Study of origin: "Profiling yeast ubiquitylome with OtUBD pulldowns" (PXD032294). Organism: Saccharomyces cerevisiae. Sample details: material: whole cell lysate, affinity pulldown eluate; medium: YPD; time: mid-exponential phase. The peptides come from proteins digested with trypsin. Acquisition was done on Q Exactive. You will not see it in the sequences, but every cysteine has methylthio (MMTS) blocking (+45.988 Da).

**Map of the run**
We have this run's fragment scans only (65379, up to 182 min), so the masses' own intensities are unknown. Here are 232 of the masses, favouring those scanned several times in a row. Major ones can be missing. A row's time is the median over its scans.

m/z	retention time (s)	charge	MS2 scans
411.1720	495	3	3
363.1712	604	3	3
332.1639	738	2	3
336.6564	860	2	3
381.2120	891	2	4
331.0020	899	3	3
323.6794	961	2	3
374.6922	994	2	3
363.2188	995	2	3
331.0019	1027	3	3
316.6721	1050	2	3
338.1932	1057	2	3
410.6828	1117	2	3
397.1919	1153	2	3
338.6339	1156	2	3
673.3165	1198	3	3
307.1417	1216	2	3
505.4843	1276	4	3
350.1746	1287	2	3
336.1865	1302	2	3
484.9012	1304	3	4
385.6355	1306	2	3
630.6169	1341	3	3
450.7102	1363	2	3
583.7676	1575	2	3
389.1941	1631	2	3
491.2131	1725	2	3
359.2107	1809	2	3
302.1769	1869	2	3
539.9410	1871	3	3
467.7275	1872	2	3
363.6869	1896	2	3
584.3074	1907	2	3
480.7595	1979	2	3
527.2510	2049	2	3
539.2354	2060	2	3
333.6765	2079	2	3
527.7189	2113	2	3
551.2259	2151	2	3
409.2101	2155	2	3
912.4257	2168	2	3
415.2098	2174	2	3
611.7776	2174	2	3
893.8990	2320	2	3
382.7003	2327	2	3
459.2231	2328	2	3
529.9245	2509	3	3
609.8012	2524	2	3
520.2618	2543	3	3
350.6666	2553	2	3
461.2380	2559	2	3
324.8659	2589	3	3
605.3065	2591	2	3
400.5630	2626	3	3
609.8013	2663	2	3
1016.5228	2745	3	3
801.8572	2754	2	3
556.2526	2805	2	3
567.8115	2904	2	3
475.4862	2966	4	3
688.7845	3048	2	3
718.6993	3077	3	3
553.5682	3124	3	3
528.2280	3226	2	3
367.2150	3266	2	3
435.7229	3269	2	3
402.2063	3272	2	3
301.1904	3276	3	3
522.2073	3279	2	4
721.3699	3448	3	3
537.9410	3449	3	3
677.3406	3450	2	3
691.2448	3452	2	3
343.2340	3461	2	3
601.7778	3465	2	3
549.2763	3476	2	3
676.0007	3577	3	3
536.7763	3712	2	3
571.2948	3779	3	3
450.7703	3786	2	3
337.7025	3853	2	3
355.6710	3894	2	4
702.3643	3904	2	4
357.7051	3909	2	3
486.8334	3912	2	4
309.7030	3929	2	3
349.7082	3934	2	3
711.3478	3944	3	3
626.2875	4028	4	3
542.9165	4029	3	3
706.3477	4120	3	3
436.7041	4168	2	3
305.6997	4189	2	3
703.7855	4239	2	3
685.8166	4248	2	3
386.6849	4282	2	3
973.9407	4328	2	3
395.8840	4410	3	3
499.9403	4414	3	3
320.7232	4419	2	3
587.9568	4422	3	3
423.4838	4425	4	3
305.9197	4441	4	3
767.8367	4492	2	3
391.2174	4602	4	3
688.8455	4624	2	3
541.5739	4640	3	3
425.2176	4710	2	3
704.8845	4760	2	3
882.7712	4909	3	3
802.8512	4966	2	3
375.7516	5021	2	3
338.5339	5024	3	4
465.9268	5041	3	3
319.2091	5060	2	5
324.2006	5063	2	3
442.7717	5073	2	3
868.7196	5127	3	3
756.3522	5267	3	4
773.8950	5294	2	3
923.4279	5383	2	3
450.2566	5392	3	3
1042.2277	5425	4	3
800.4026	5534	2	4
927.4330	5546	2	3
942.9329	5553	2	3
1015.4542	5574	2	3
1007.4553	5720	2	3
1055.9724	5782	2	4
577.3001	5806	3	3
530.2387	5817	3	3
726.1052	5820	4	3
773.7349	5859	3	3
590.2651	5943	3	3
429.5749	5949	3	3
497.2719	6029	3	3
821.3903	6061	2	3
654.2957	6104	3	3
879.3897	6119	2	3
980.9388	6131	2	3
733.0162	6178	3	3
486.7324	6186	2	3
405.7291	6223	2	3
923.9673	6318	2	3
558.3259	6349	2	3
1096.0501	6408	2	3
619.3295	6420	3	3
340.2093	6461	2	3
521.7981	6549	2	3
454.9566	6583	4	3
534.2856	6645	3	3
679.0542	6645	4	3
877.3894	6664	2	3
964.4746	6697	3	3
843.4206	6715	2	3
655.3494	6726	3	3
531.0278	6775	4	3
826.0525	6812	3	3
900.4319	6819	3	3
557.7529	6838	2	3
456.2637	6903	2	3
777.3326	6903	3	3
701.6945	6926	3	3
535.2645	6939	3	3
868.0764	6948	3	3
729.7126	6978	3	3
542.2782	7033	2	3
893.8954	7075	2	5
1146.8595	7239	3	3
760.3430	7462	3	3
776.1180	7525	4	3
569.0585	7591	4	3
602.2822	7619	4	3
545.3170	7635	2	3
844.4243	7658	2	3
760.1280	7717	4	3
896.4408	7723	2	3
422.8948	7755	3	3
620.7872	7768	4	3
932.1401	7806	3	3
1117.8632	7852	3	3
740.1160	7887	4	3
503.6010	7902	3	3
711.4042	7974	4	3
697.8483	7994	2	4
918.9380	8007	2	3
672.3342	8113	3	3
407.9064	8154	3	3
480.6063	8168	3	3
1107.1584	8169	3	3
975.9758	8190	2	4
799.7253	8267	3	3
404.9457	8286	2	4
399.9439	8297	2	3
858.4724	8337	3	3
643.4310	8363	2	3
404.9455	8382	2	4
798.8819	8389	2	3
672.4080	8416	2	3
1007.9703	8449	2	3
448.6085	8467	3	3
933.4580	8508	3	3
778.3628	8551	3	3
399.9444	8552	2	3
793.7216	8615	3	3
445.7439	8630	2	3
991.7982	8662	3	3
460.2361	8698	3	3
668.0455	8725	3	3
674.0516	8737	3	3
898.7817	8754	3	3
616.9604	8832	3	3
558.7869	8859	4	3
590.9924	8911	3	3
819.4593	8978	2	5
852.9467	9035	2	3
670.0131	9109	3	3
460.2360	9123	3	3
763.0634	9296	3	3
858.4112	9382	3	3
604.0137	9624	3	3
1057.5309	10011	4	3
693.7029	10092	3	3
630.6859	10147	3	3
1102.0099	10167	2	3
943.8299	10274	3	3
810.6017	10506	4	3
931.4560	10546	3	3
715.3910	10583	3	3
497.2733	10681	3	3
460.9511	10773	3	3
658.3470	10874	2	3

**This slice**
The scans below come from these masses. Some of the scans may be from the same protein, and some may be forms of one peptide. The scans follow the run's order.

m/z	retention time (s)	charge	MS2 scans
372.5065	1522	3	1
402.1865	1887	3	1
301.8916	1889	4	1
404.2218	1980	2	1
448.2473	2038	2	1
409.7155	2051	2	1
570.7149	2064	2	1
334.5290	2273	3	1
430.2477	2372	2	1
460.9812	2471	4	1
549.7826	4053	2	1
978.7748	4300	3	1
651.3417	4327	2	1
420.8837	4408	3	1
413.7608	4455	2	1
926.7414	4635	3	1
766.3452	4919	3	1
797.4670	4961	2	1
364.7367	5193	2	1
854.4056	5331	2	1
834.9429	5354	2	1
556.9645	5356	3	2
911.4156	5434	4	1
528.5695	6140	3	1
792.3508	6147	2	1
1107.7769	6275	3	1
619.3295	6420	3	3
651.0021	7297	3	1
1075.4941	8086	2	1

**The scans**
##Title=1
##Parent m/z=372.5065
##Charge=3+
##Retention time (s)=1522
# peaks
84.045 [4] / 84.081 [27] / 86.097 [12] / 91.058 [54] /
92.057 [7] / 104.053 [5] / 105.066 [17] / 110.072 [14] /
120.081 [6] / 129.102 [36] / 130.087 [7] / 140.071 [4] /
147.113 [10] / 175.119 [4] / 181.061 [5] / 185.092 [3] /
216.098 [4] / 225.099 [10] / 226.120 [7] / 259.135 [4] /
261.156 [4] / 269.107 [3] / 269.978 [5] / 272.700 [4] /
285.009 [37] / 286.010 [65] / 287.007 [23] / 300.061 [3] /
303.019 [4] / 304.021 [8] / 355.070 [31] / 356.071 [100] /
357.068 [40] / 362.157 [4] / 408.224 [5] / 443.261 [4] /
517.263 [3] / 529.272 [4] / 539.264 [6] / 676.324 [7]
Sequences that fit:
#1 SQSHHMFNK (0.90)
Peaks accounted for: imm Q-NH3 at 84.045, imm K-NH3 at 84.081, imm M at 104.053, imm H at 110.072, imm F at 120.081, y1-H2O at 129.102, y1-NH3 at 130.087, y1 at 147.113, b2 at 216.098, y2 at 261.156, y3 at 408.224, y4 at 539.264, y5 at 676.324

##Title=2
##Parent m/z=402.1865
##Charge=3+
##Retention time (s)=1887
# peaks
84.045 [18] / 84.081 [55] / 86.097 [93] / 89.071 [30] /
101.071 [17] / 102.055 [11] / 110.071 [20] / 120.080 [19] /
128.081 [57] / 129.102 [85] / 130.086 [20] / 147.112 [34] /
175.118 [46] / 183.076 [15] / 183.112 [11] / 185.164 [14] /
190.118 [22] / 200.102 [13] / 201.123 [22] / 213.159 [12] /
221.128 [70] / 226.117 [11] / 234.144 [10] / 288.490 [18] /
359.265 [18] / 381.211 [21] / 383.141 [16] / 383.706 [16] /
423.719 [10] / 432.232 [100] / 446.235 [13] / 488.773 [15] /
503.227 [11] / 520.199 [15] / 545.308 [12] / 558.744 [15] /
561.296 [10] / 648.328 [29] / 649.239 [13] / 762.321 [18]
Sequences that fit:
#1 AQDKLEHCSK (0.99)
Peaks accounted for: imm E-H2O at 84.045, imm K-NH3 at 84.081, imm L/I at 86.097, imm Q at 101.071, imm E at 102.055, imm H at 110.071, y1-H2O at 129.102, y1-NH3 at 130.086, y1 at 147.112, b2-NH3 at 183.076, b2 at 200.102, y2 at 234.144, y3 at 383.141, y8²⁺ at 503.227, y4 at 520.199, y9-NH3²⁺ at 558.744, y5 at 649.239, y6 at 762.321

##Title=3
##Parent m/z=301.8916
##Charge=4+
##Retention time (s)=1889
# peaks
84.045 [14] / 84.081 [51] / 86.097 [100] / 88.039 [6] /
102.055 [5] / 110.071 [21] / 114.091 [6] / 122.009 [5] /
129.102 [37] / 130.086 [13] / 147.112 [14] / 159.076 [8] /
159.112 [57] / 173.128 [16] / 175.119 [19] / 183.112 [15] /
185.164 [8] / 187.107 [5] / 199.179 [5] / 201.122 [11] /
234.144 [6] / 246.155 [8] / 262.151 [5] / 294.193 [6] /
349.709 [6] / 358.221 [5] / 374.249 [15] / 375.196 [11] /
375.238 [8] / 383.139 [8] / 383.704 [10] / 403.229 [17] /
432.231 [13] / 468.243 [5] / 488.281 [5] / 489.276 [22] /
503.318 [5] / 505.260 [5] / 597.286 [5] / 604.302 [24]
The same neutral mass as scan 2, in a different charge state and at about the same time. Recurring here: that scan's y1, y2 and y3.
Sequences that fit:
#1 AQDKLEHCSK (0.90)
Peaks accounted for: imm E-H2O at 84.045, imm K-NH3 at 84.081, imm L/I at 86.097, imm D at 88.039, imm E at 102.055, imm H at 110.071, y1-H2O at 129.102, y1-NH3 at 130.086, y1 at 147.112, y2 at 234.144, y3 at 383.139

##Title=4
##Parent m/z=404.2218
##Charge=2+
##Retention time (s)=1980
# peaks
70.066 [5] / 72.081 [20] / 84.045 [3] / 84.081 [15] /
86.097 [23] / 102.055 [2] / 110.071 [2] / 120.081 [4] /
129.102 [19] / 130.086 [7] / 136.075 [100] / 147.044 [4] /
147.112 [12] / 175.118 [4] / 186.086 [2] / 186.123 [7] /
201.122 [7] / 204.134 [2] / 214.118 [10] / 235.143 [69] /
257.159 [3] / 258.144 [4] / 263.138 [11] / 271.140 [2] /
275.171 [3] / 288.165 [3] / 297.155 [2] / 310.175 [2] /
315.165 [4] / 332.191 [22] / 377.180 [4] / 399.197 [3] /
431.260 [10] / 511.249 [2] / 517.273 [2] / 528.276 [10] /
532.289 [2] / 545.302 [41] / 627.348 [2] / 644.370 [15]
Sequences that fit:
#1 YVNVGQK (0.99)
Peaks accounted for: imm V at 72.081, imm Q-NH3 at 84.045, imm K-NH3 at 84.081, y1-H2O at 129.102, y1-NH3 at 130.086, imm Y at 136.075, y1 at 147.112, internal GQ at 186.086, internal VN-CO at 186.123, internal VN at 214.118, a2 at 235.143, y2-H2O at 257.159, y2-NH3 at 258.144, b2 at 263.138, internal NVG at 271.140, y2 at 275.171, y3-NH3 at 315.165, y3 at 332.191, b3 at 377.180, internal NVGQ at 399.197, y4 at 431.260, y5-NH3 at 528.276, y5 at 545.302, y6-NH3 at 627.348, y6 at 644.370

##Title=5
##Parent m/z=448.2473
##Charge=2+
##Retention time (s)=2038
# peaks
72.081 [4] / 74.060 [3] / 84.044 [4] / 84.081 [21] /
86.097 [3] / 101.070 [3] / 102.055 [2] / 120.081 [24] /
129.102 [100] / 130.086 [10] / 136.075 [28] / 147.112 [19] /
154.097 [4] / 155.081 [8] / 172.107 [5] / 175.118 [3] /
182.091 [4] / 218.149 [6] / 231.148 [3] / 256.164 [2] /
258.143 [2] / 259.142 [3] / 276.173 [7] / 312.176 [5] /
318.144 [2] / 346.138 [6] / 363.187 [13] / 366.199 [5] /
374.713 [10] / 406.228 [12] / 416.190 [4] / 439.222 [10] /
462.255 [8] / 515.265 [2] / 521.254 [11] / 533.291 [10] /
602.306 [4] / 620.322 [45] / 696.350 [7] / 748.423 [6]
Sequences that fit:
#1 FKVDSTAK (0.99)
Peaks accounted for: imm V at 72.081, imm T at 74.060, imm K-NH3 at 84.081, imm F at 120.081, y1-H2O at 129.102, y1-NH3 at 130.086, y1 at 147.112, y2 at 218.149, b2-NH3 at 259.142, b2 at 276.173, y7-NH3²⁺ at 366.199, y7²⁺ at 374.713, y4 at 406.228, y5 at 521.254, y6-H2O at 602.306, y6 at 620.322, y7 at 748.423

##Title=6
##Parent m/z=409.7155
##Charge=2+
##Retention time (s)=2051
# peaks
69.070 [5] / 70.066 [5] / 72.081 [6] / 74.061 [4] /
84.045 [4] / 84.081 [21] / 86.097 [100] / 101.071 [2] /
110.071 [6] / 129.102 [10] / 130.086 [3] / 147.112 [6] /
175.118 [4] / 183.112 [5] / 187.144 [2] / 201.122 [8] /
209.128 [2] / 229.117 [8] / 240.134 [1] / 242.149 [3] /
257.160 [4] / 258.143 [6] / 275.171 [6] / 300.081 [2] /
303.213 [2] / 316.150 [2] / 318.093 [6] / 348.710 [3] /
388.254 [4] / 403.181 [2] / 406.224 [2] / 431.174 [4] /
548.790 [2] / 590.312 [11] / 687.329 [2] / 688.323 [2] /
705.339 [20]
Sequences that fit:
#1 IDSDLQK (0.99)
Peaks accounted for: imm Q-NH3 at 84.045, imm K-NH3 at 84.081, imm L/I at 86.097, imm Q at 101.071, y1-H2O at 129.102, y1-NH3 at 130.086, y1 at 147.112, a2 at 201.122, b2 at 229.117, internal LQ at 242.149, y2-H2O at 257.160, y2-NH3 at 258.143, y2 at 275.171, internal DSD-H2O at 300.081, b3 at 316.150, internal DSD at 318.093, y3 at 388.254, a4 at 403.181, b4 at 431.174, y5 at 590.312, y6-H2O at 687.329, y6 at 705.339

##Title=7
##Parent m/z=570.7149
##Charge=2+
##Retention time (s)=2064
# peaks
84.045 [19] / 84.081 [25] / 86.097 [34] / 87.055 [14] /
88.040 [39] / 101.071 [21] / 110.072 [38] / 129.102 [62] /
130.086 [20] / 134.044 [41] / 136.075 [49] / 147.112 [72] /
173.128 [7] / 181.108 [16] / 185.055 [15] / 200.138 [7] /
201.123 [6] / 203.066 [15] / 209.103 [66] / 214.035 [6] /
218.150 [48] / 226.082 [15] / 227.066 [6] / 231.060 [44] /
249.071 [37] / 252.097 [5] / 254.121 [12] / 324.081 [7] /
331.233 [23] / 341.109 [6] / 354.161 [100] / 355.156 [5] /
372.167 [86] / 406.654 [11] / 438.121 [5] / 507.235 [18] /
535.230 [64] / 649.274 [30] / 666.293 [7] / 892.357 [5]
Sequences that fit:
#1 HAYYNQDDD (0.99)
Peaks accounted for: imm Q-NH3 at 84.045, imm N at 87.055, imm D at 88.040, imm Q at 101.071, imm H at 110.072, y1 at 134.044, imm Y at 136.075, a2 at 181.108, b2 at 209.103, y2-H2O at 231.060, y2 at 249.071, b3 at 372.167, a4 at 507.235, b4 at 535.230, b5 at 649.274, b7 at 892.357

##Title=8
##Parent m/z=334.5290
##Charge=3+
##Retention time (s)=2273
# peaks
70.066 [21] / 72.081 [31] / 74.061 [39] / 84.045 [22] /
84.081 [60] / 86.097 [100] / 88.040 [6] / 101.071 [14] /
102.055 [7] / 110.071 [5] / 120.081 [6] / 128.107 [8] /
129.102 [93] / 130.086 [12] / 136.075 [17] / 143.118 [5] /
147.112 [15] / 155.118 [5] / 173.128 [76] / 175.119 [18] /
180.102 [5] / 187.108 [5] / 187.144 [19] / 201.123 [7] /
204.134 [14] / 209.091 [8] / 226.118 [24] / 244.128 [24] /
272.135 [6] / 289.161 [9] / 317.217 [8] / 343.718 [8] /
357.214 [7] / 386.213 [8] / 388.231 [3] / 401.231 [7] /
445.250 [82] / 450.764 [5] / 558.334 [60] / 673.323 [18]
Sequences that fit:
#1 TVDKIGVNR (0.99)
Peaks accounted for: imm V at 72.081, a1 at 74.061, imm K-NH3 at 84.081, imm L/I at 86.097, imm D at 88.040, a2 at 173.128, y1 at 175.119, b2 at 201.123, internal DK at 244.128, y2-NH3 at 272.135, y2 at 289.161, y6²⁺ at 343.718, b7²⁺ at 357.214, y3 at 388.231, y7²⁺ at 401.231, y4 at 445.250, y8²⁺ at 450.764, y5 at 558.334

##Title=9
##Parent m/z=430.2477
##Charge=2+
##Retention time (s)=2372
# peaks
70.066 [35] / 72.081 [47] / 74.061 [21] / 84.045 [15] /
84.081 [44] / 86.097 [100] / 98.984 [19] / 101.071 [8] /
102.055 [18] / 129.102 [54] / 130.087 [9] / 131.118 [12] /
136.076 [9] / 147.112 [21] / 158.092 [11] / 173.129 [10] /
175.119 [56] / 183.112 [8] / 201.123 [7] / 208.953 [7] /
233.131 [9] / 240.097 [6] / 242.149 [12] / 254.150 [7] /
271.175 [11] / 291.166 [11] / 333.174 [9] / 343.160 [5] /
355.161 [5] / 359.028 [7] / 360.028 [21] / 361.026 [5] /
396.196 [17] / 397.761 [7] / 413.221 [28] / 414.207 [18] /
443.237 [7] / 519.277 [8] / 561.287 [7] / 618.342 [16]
Sequences that fit:
#1 IQVVESGK (0.98)
Peaks accounted for: imm V at 72.081, imm E-H2O at 84.045, imm K-NH3 at 84.081, imm L/I at 86.097, imm Q at 101.071, imm E at 102.055, y1-H2O at 129.102, y1-NH3 at 130.087, y1 at 147.112, b2 at 242.149, y3 at 291.166, y5 at 519.277, y6 at 618.342

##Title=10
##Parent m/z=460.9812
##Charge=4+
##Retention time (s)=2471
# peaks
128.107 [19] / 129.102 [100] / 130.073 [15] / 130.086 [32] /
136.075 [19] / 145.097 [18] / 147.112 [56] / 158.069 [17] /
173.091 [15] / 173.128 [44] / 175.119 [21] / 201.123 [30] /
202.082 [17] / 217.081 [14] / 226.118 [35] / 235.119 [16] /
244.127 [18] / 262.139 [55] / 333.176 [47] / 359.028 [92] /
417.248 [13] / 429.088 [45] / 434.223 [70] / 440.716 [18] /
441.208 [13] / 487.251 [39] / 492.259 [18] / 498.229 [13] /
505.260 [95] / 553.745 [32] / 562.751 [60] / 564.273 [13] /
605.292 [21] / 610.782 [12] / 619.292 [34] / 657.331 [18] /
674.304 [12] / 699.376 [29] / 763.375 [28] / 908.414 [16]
Sequences that fit:
#1 SNKETNPHSELVATADK (0.99)
Peaks accounted for: y1-H2O at 129.102, y1-NH3 at 130.086, internal AT-CO at 145.097, y1 at 147.112, internal AT at 173.091, b2 at 202.082, internal SE at 217.081, internal PH at 235.119, y2-H2O at 244.127, y2 at 262.139, y3 at 333.176, y4 at 434.223, b4-H2O at 441.208, y5-H2O at 487.251, b9²⁺ at 498.229, y5 at 505.260, b10-H2O²⁺ at 553.745, b10²⁺ at 562.751, internal PHSEL at 564.273, b11-NH3²⁺ at 610.782, b11²⁺ at 619.292, b6 at 674.304, b8 at 908.414

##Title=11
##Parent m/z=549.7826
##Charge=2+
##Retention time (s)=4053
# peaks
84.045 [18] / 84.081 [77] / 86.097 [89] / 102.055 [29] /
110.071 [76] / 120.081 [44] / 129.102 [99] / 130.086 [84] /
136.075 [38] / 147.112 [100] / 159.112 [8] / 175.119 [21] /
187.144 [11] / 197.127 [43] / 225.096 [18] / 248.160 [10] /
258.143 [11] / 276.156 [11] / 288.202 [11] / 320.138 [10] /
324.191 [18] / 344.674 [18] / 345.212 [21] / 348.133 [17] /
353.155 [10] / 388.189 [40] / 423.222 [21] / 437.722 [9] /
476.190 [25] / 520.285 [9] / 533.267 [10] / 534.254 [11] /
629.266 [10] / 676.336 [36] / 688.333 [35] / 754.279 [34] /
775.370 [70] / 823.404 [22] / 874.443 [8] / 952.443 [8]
Sequences that fit:
#1 (pyro)-QIVSHQFEK (0.99)
Peaks accounted for: a1 at 84.045, imm K-NH3 at 84.081, imm L/I at 86.097, imm E at 102.055, imm H at 110.071, imm F at 120.081, y1-H2O at 129.102, y1-NH3 at 130.086, y1 at 147.112, a2 at 197.127, internal SH at 225.096, y2-H2O at 258.143, y2 at 276.156, b3 at 324.191, y5²⁺ at 344.674, internal SHQ at 353.155, y6²⁺ at 388.189, y3 at 423.222, y7²⁺ at 437.722, y4-H2O at 533.267, y4-NH3 at 534.254, b6 at 676.336, y5 at 688.333, y6 at 775.370, b7 at 823.404, y7 at 874.443, b8 at 952.443

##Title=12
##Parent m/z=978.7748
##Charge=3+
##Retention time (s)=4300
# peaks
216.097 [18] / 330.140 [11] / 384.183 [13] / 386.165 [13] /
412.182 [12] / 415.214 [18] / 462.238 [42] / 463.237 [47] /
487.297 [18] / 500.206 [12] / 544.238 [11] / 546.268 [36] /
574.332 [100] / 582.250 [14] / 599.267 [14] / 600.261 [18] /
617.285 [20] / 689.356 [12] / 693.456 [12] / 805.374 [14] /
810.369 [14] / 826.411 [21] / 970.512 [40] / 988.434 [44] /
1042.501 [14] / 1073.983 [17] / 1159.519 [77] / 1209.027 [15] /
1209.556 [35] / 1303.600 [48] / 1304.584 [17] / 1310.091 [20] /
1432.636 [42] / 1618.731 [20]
Sequences that fit:
#1 TSQSNVGDAVGNADSVEFNSEHDSPSKR (0.90)
Peaks accounted for: internal SQ at 216.097, internal QSN at 330.140, b4-H2O at 386.165, y4 at 487.297, b5-H2O at 500.206, y5 at 574.332, b6-H2O at 599.267, b6-NH3 at 600.261, b6 at 617.285, y6 at 689.356, y7 at 826.411, y18²⁺ at 988.434, y9 at 1042.501, y22²⁺ at 1159.519, y11 at 1303.600, y12 at 1432.636, y14 at 1618.731

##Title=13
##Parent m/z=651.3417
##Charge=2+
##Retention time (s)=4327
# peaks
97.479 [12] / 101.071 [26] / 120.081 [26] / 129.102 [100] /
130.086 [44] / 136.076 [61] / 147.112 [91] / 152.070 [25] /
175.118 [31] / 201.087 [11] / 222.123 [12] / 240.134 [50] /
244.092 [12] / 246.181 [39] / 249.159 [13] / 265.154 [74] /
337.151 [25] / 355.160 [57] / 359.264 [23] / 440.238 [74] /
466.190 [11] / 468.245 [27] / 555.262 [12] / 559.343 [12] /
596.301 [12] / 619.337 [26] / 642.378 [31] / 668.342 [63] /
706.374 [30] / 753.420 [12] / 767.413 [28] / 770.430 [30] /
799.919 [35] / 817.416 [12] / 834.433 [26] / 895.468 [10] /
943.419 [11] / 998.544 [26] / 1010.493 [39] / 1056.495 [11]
Sequences that fit:
#1 (pyro)-QKDLQM(ox)AELVK (0.99)
Peaks accounted for: imm Q at 101.071, y1-H2O at 129.102, y1-NH3 at 130.086, y1 at 147.112, b2-H2O at 222.123, b2 at 240.134, y2 at 246.181, b3-H2O at 337.151, b3 at 355.160, y3 at 359.264, b4 at 468.245, y5 at 559.343, b5 at 596.301, prec-CH4SO²⁺ at 619.337, y6-CH4SO at 642.378, y6 at 706.374, y7-NH3 at 817.416, y7 at 834.433, b8 at 943.419, y9-CH4SO at 998.544, b9 at 1056.495

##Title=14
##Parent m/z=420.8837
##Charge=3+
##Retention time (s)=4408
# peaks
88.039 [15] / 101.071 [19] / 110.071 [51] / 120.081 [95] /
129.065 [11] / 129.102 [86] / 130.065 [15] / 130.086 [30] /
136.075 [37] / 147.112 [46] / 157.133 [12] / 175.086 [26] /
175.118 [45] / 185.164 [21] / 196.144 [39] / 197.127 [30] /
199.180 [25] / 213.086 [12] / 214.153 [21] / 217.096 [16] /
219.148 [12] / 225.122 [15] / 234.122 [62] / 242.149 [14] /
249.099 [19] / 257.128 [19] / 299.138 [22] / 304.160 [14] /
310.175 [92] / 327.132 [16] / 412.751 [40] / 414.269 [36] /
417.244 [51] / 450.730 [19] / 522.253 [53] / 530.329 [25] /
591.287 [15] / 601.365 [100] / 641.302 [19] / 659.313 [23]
Sequences that fit:
#1 NFVLQHPDYK (0.99)
Peaks accounted for: imm D at 88.039, imm Q at 101.071, imm H at 110.071, imm F at 120.081, y1-H2O at 129.102, y1-NH3 at 130.086, imm Y at 136.075, y1 at 147.112, a2 at 234.122, y2 at 310.175, y7²⁺ at 450.730, y4 at 522.253, y5-H2O at 641.302, y5 at 659.313

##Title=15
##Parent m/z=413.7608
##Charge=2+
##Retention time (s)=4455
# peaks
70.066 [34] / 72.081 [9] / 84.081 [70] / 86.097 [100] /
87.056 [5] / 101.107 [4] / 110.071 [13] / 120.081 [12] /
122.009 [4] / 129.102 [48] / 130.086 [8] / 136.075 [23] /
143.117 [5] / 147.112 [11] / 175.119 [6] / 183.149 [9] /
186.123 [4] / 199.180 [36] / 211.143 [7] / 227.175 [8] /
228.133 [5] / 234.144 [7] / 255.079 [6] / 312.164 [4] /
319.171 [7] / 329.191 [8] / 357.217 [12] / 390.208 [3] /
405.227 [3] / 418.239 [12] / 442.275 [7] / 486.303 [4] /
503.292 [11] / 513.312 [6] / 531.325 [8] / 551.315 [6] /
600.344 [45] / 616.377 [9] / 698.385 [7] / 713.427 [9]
Sequences that fit:
#1 LLSALGPR (0.99)
Peaks accounted for: imm P at 70.066, imm L/I at 86.097, y1 at 175.119, a2 at 199.180, b2 at 227.175, y3-NH3 at 312.164, y3 at 329.191, y7²⁺ at 357.217, y4 at 442.275, y5 at 513.312, y6 at 600.344, y7 at 713.427

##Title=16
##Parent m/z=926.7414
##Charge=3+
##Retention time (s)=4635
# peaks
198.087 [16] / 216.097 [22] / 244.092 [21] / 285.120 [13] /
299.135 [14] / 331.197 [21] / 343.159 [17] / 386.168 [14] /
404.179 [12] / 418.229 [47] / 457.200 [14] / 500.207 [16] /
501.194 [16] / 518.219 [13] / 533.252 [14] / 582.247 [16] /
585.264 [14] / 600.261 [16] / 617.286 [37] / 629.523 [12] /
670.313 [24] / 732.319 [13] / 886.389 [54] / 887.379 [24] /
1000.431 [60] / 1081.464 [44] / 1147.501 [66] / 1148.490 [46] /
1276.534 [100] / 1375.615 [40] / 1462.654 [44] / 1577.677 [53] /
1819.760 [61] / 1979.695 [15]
Relative to scan 12, the neutral mass is about 156.10 Da lighter. The peaks in common include that scan's b6. Moved by the same mass: scan 12's y4 to 331.197 (y3 here), y5 to 418.229 (y4 here), y6 to 533.252 (y5 here), y7 to 670.313 (y6 here), y9 to 886.389 (y8 here).
Sequences that fit:
#1 TSQSNVGDAVGNADSVEFNSEHDSPSK (0.99)
Peaks accounted for: internal SQ-H2O at 198.087, internal SQ at 216.097, internal GDA at 244.092, b3-H2O at 299.135, y3 at 331.197, internal VGDA at 343.159, b4-H2O at 386.168, b4 at 404.179, y4 at 418.229, b5-H2O at 500.207, b5-NH3 at 501.194, b5 at 518.219, y5 at 533.252, b6-NH3 at 600.261, b6 at 617.286, y6 at 670.313, y8 at 886.389, y9 at 1000.431, y21²⁺ at 1081.464, y10 at 1147.501, y11 at 1276.534, y12 at 1375.615, y13 at 1462.654, y14 at 1577.677, y17 at 1819.760

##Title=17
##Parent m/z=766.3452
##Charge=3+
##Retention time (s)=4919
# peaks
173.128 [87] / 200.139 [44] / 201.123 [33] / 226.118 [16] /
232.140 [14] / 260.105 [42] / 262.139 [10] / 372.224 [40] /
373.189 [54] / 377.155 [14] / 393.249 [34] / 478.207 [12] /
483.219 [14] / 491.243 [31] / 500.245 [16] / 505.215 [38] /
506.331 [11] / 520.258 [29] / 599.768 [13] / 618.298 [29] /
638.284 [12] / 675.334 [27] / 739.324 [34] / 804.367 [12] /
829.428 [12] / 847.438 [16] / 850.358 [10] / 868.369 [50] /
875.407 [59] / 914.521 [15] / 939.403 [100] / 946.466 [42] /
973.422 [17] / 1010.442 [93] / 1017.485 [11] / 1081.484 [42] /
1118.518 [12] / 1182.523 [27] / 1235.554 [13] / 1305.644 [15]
Sequences that fit:
#1 SINNAEADSAAATAAAETM(ox)TQDK (0.99)
Peaks accounted for: a2 at 173.128, b2 at 201.123, y2 at 262.139, b5-NH3 at 483.219, y4 at 491.243, b5 at 500.245, y5 at 638.284, y6 at 739.324, y7-CH4SO at 804.367, y7-H2O at 850.358, y7 at 868.369, y8-CH4SO at 875.407, y8 at 939.403, b10 at 973.422, y9 at 1010.442, y10-CH4SO at 1017.485, y10 at 1081.484, y11 at 1182.523, y12-H2O at 1235.554

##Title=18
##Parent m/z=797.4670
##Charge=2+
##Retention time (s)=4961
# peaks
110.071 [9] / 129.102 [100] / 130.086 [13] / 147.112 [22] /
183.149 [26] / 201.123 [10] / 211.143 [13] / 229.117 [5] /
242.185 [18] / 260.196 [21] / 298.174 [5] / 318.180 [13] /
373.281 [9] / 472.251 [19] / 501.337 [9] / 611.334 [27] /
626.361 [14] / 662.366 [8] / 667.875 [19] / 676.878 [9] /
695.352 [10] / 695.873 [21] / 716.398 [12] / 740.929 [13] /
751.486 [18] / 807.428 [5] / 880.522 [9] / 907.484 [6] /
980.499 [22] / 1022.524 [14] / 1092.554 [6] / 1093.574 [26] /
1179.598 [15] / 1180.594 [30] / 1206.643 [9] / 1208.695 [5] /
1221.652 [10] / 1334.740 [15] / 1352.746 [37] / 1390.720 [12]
Sequences that fit:
#1 LKGSTNLEHIQIIK (0.99)
Peaks accounted for: imm H at 110.071, y1-H2O at 129.102, y1-NH3 at 130.086, y1 at 147.112, b2 at 242.185, y2 at 260.196, y3 at 373.281, y4 at 501.337, b11²⁺ at 611.334, b12²⁺ at 667.875, y12²⁺ at 676.878, y13²⁺ at 740.929, y6 at 751.486, y7 at 880.522, b9 at 980.499, y10 at 1208.695, b11 at 1221.652, b12 at 1334.740, y12 at 1352.746

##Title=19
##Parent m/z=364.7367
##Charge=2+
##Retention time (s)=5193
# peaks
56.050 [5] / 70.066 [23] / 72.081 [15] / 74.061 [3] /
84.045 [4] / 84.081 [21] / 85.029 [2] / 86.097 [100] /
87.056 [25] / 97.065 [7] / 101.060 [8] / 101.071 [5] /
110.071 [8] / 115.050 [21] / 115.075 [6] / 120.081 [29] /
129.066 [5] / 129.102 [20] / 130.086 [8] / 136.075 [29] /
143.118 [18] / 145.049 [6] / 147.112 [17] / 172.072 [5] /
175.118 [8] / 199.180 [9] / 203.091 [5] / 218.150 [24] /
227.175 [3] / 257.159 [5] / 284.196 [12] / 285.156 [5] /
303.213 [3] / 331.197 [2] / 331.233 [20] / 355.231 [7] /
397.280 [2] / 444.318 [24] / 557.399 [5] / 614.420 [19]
Sequences that fit:
#1 (carb)-AGIIIAK (0.85)
#2 something unlisted (0.15)
Peaks accounted for: imm K-NH3 at 84.081, imm L/I at 86.097, a1 at 87.056, b1 at 115.050, y1-H2O at 129.102, y1-NH3 at 130.086, y1 at 147.112, b2 at 172.072, internal II-CO at 199.180, y2 at 218.150, internal II at 227.175, a3 at 257.159, internal GII at 284.196, b3 at 285.156, y3 at 331.233, internal GIII at 397.280, y4 at 444.318, y5 at 557.399, y6 at 614.420

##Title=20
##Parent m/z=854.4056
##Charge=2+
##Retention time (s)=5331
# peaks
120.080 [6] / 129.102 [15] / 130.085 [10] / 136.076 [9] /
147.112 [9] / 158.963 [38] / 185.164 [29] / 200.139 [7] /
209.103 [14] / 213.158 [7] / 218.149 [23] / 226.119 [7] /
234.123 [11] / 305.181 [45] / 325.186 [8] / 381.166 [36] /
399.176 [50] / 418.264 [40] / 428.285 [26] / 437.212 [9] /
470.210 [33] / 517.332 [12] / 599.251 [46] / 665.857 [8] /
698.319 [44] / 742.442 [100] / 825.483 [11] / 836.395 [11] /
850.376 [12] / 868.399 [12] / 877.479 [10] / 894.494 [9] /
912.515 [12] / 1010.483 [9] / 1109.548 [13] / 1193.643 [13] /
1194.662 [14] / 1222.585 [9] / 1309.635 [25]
Sequences that fit:
#1 NFHAEVST(ph)PQVLSAK (0.70)
#2 NFHAEVS(ph)TPQVLSAK (0.25)
Peaks accounted for, taking the likeliest candidate: imm F at 120.080, y1-H2O at 129.102, y1-NH3 at 130.085, y1 at 147.112, internal VL-CO at 185.164, y2-H2O at 200.139, internal HA at 209.103, internal VL at 213.158, y2 at 218.149, internal PQ at 226.119, a2 at 234.123, y3 at 305.181, internal PQV at 325.186, b3-H2O at 381.166, b3 at 399.176, y4 at 418.264, internal HAEV at 437.212, b4 at 470.210, y5 at 517.332, b5 at 599.251, b6 at 698.319, y7 at 742.442, y8-H3PO4 at 825.483, b8-H3PO4 at 868.399, y9-H3PO4 at 912.515, y9 at 1010.483, y10 at 1109.548, y12 at 1309.635

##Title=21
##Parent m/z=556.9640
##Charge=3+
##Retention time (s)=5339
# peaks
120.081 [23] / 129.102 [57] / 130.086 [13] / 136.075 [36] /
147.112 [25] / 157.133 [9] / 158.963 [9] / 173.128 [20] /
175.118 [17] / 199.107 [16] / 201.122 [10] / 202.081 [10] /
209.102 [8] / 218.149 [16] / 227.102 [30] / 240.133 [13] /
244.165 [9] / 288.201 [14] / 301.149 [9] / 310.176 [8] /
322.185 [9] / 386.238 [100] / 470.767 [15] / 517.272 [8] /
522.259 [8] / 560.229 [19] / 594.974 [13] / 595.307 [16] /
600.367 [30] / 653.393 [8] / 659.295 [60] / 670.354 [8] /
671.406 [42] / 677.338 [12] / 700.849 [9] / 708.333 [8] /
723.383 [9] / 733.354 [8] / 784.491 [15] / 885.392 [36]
Sequences that fit:
#1 KNDSDVPELATIPAAK (0.99)
Peaks accounted for: y1-H2O at 129.102, y1-NH3 at 130.086, y1 at 147.112, internal PE-CO at 199.107, y2-NH3 at 201.122, y2 at 218.149, internal PE at 227.102, internal PAA at 240.133, y4 at 386.238, b5 at 560.229, y6 at 600.367, y7-H2O at 653.393, b6 at 659.295, y7 at 671.406, y8 at 784.491, b8 at 885.392

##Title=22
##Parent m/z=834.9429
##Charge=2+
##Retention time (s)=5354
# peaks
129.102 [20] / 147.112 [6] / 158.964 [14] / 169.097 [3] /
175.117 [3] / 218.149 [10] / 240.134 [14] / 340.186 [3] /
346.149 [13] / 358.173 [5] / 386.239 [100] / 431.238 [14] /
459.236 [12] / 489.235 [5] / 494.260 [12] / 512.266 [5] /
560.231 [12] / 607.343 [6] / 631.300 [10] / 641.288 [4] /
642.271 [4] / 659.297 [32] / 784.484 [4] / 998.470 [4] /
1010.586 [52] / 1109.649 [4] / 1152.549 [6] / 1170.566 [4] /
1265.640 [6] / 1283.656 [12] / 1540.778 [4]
The same neutral mass as scan 21, in a different charge state and at about the same time. Recurring here: that scan's b5, b6, y1, y2, y4 and y8.
Sequences that fit:
#1 KNDSDVPELATIPAAK (0.99)
Peaks accounted for: y1-H2O at 129.102, y1 at 147.112, internal PA at 169.097, y2 at 218.149, internal PAA at 240.134, internal PEL at 340.186, b3 at 358.173, y4 at 386.239, b5 at 560.231, a6 at 631.300, b6-H2O at 641.288, b6-NH3 at 642.271, b6 at 659.297, y8 at 784.484, b9 at 998.470, y10 at 1010.586, y11 at 1109.649, b11-H2O at 1152.549, b11 at 1170.566, b12-H2O at 1265.640, b12 at 1283.656, y15 at 1540.778

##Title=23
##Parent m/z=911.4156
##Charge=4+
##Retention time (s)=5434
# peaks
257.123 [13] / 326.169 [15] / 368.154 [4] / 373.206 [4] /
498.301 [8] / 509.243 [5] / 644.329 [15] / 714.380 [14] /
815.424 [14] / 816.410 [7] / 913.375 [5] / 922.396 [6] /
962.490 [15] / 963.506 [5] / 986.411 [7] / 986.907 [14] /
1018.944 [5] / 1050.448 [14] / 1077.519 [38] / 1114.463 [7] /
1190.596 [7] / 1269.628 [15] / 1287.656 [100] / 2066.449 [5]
Sequences that fit:
#1 SLGNHVM(ox)GM(ox)IEDDHSTSQQQQPLDFTSEHTLK (0.90)
Peaks accounted for: internal QQ at 257.123, internal PLD at 326.169, internal EHT at 368.154, y4 at 498.301, b5 at 509.243, y11²⁺ at 644.329, y6 at 714.380, y7 at 815.424, b17-H2O²⁺ at 913.375, b17²⁺ at 922.396, y8 at 962.490, b18²⁺ at 986.411, b18²⁺+i at 986.907, b19²⁺ at 1050.448, y9 at 1077.519, b20²⁺ at 1114.463, y10 at 1190.596, y11-H2O at 1269.628, y11 at 1287.656

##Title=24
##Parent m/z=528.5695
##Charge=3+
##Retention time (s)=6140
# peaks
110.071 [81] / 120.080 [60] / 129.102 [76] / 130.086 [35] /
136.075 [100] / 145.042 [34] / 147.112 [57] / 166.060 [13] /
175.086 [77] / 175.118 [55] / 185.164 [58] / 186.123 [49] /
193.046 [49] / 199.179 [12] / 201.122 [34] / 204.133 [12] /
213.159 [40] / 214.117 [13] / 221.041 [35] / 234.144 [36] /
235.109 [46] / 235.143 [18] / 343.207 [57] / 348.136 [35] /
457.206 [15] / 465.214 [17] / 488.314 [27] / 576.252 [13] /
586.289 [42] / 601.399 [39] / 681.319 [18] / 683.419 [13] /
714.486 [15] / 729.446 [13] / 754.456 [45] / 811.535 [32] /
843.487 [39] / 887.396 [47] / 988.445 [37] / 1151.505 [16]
Sequences that fit:
#1 ACIVYTWDHQSSK (0.99)
Peaks accounted for: imm H at 110.071, y1-H2O at 129.102, y1-NH3 at 130.086, imm Y at 136.075, y1 at 147.112, a2 at 193.046, b2 at 221.041, y2 at 234.144, y9²⁺ at 576.252, y5 at 586.289, y7 at 887.396, y8 at 988.445, y9 at 1151.505

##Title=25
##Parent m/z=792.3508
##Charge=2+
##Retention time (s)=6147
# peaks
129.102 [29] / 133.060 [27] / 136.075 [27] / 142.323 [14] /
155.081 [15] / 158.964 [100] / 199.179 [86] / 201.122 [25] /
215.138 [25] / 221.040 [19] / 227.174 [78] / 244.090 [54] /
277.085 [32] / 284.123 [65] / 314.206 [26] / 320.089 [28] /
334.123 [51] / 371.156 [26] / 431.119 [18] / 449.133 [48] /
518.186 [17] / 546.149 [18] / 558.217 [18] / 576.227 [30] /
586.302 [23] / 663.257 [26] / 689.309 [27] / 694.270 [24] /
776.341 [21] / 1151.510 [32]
The same neutral mass as scan 24, in a different charge state and at about the same time. Recurring here: that scan's b2, y5 and y9.
Sequences that fit:
#1 ACIVYTWDHQSSK (0.90)
Peaks accounted for: y1-H2O at 129.102, imm Y at 136.075, b2 at 221.040, b3 at 334.123, y5 at 586.302, y9 at 1151.510

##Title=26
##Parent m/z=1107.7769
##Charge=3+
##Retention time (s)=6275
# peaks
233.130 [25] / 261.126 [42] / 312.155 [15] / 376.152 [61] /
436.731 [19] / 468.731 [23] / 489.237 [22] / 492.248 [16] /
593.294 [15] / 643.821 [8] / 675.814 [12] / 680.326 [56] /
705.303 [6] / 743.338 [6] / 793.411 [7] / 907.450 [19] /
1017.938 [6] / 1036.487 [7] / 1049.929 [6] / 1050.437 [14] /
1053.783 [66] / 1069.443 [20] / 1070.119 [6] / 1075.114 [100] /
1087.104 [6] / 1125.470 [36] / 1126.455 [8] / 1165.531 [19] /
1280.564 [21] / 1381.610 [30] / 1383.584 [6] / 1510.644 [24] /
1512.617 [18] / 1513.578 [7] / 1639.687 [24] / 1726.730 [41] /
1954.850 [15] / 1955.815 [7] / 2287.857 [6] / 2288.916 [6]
Sequences that fit: none found

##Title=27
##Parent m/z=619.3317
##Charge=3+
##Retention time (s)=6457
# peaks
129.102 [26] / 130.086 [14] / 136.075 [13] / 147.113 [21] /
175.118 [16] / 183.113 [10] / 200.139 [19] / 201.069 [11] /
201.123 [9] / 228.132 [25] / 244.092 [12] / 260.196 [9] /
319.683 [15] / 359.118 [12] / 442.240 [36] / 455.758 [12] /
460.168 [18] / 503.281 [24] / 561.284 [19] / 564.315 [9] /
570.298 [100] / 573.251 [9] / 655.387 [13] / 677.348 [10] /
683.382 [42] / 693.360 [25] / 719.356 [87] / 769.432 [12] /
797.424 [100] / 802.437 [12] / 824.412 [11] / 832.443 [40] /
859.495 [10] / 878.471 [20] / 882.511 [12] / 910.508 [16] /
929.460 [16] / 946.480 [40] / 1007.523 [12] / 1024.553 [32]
Sequences that fit:
#1 ARVDQLNLNLTDDQIK (0.99)
Peaks accounted for: y1-H2O at 129.102, y1-NH3 at 130.086, y1 at 147.113, internal LN-CO at 200.139, internal LN at 228.132, internal DQ at 244.092, y2 at 260.196, internal DDQ at 359.118, b4 at 442.240, b8²⁺ at 455.758, internal TDDQ at 460.168, y4 at 503.281, b5 at 570.298, a6 at 655.387, b6 at 683.382, y6 at 719.356, a7 at 769.432, b7 at 797.424, y7 at 832.443, a8 at 882.511, b8 at 910.508, y8-NH3 at 929.460, y8 at 946.480, b9-NH3 at 1007.523, b9 at 1024.553

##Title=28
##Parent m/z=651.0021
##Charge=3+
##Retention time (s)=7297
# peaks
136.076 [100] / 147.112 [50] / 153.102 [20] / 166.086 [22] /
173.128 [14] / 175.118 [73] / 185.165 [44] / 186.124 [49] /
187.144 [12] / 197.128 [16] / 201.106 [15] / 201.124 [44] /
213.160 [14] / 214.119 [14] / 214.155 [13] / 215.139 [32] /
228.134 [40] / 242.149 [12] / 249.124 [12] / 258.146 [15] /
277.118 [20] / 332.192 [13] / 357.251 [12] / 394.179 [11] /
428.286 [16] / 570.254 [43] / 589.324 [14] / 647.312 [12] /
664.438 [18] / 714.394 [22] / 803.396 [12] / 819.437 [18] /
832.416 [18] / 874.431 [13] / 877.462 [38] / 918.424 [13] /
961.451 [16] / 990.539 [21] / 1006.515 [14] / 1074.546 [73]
Sequences that fit:
#1 KLANVMGYLENESNLQK (0.90)
Peaks accounted for: imm Y at 136.076, y1 at 147.112, y2-NH3 at 258.146, y5 at 589.324, b7 at 714.394, y7 at 832.416, b8 at 877.462, y8 at 961.451, b9 at 990.539, y9 at 1074.546

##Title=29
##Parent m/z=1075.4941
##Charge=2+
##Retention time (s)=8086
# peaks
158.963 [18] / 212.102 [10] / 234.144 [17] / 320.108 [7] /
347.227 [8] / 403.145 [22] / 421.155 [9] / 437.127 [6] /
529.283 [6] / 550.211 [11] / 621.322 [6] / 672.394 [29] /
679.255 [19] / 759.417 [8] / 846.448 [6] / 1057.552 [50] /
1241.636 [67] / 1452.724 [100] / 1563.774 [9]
Sequences that fit:
#1 GCLTFEPNPSPNSSPDLLSK as its M+1 isotope (0.85)
#2 something unlisted (0.15)
Peaks accounted for: internal PN at 212.102, y2 at 234.144, b3 at 320.108, y3 at 347.227, b4-H2O at 403.145, b4 at 421.155, y10²⁺ at 529.283, b5-H2O at 550.211, y12²⁺ at 621.322, y6 at 672.394, b6-H2O at 679.255, y7 at 759.417, y8 at 846.448, y10 at 1057.552, y12 at 1241.636, y14 at 1452.724, y15-H2O at 1563.774

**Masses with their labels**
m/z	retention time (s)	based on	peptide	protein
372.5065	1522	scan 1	SQSHHMFNK	LCB4
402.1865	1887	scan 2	AQDKLEHCSK	SLA2
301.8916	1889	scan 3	AQDKLEHCSK	SLA2
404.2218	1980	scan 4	YVNVGQK	LCB4
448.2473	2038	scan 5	FKVDSTAK	CCT2
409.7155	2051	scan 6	IDSDLQK	SLA2
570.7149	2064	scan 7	HAYYNQDDD	SLA2
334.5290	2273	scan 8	TVDKIGVNR	LYS20 (or a close relative)
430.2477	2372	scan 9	IQVVESGK	RRP9
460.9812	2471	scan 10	SNKETNPHSELVATADK	SLA2
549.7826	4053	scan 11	(pyro)-QIVSHQFEK	MGM1
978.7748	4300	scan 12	TSQSNVGDAVGNADSVEFNSEHDSPSKR	ITR1
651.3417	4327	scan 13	(pyro)-QKDLQM(ox)AELVK	SLA2
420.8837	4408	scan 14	NFVLQHPDYK	GSH1
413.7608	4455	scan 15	LLSALGPR	SRP21
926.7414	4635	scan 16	TSQSNVGDAVGNADSVEFNSEHDSPSK	ITR1
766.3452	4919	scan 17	SINNAEADSAAATAAAETM(ox)TQDK	SLA2
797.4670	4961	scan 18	LKGSTNLEHIQIIK	CCT2
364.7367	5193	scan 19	(carb)-AGIIIAK	RPS2
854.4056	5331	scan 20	NFHAEVST(ph)PQVLSAK (site uncertain)	LYS20
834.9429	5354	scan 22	KNDSDVPELATIPAAK	LYS20
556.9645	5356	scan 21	KNDSDVPELATIPAAK	LYS20
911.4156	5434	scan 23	SLGNHVM(ox)GM(ox)IEDDHSTSQQQQPLDFTSEHTLK	SLA2
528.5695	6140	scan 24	ACIVYTWDHQSSK	SLA2
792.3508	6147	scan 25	ACIVYTWDHQSSK	SLA2
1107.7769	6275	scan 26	unlabelled	-
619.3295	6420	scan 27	ARVDQLNLNLTDDQIK	LYS20
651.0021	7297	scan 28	KLANVMGYLENESNLQK	MGM1
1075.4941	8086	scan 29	GCLTFEPNPSPNSSPDLLSK as its M+1 isotope	LCB4

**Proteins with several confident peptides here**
- Scans 1, 4 and 29: 3 peptides of Sphingoid long chain base kinase 4 (LCB4, Q12246). These scans cover residues 20-28, 84-90 and 442-461 of its 624 residues.
- Scans 2, 3, 6, 7, 10, 13, 17, 23, 24 and 25: 8 peptides of Protein SLA2 (SLA2, P33338). These scans cover residues 4-10, 30-42, 525-535, 547-569, 740-756, 882-891, 899-930 and 960-968 of its 968 residues.
- Scans 5 and 18: 2 peptides of T-complex protein 1 subunit beta (CCT2, P39076). These scans cover residues 184-197 and 250-257 of its 527 residues.
- Scans 8, 20, 21, 22 and 27: 4 peptides of Homocitrate synthase, cytosolic isozyme (LYS20, P48570). These scans cover residues 171-179, 348-363, 389-403 and 407-422 of its 428 residues. 1 of the peptides could also come from a close relative.
- Scans 11 and 28: 2 peptides of Dynamin-like GTPase MGM1, mitochondrial (MGM1, P32266). These scans cover residues 460-468 and 724-740 of its 881 residues.
- Scans 12 and 16: 2 peptides of Myo-inositol transporter 1 (ITR1, P30605). These scans cover residues 12-39 of its 584 residues.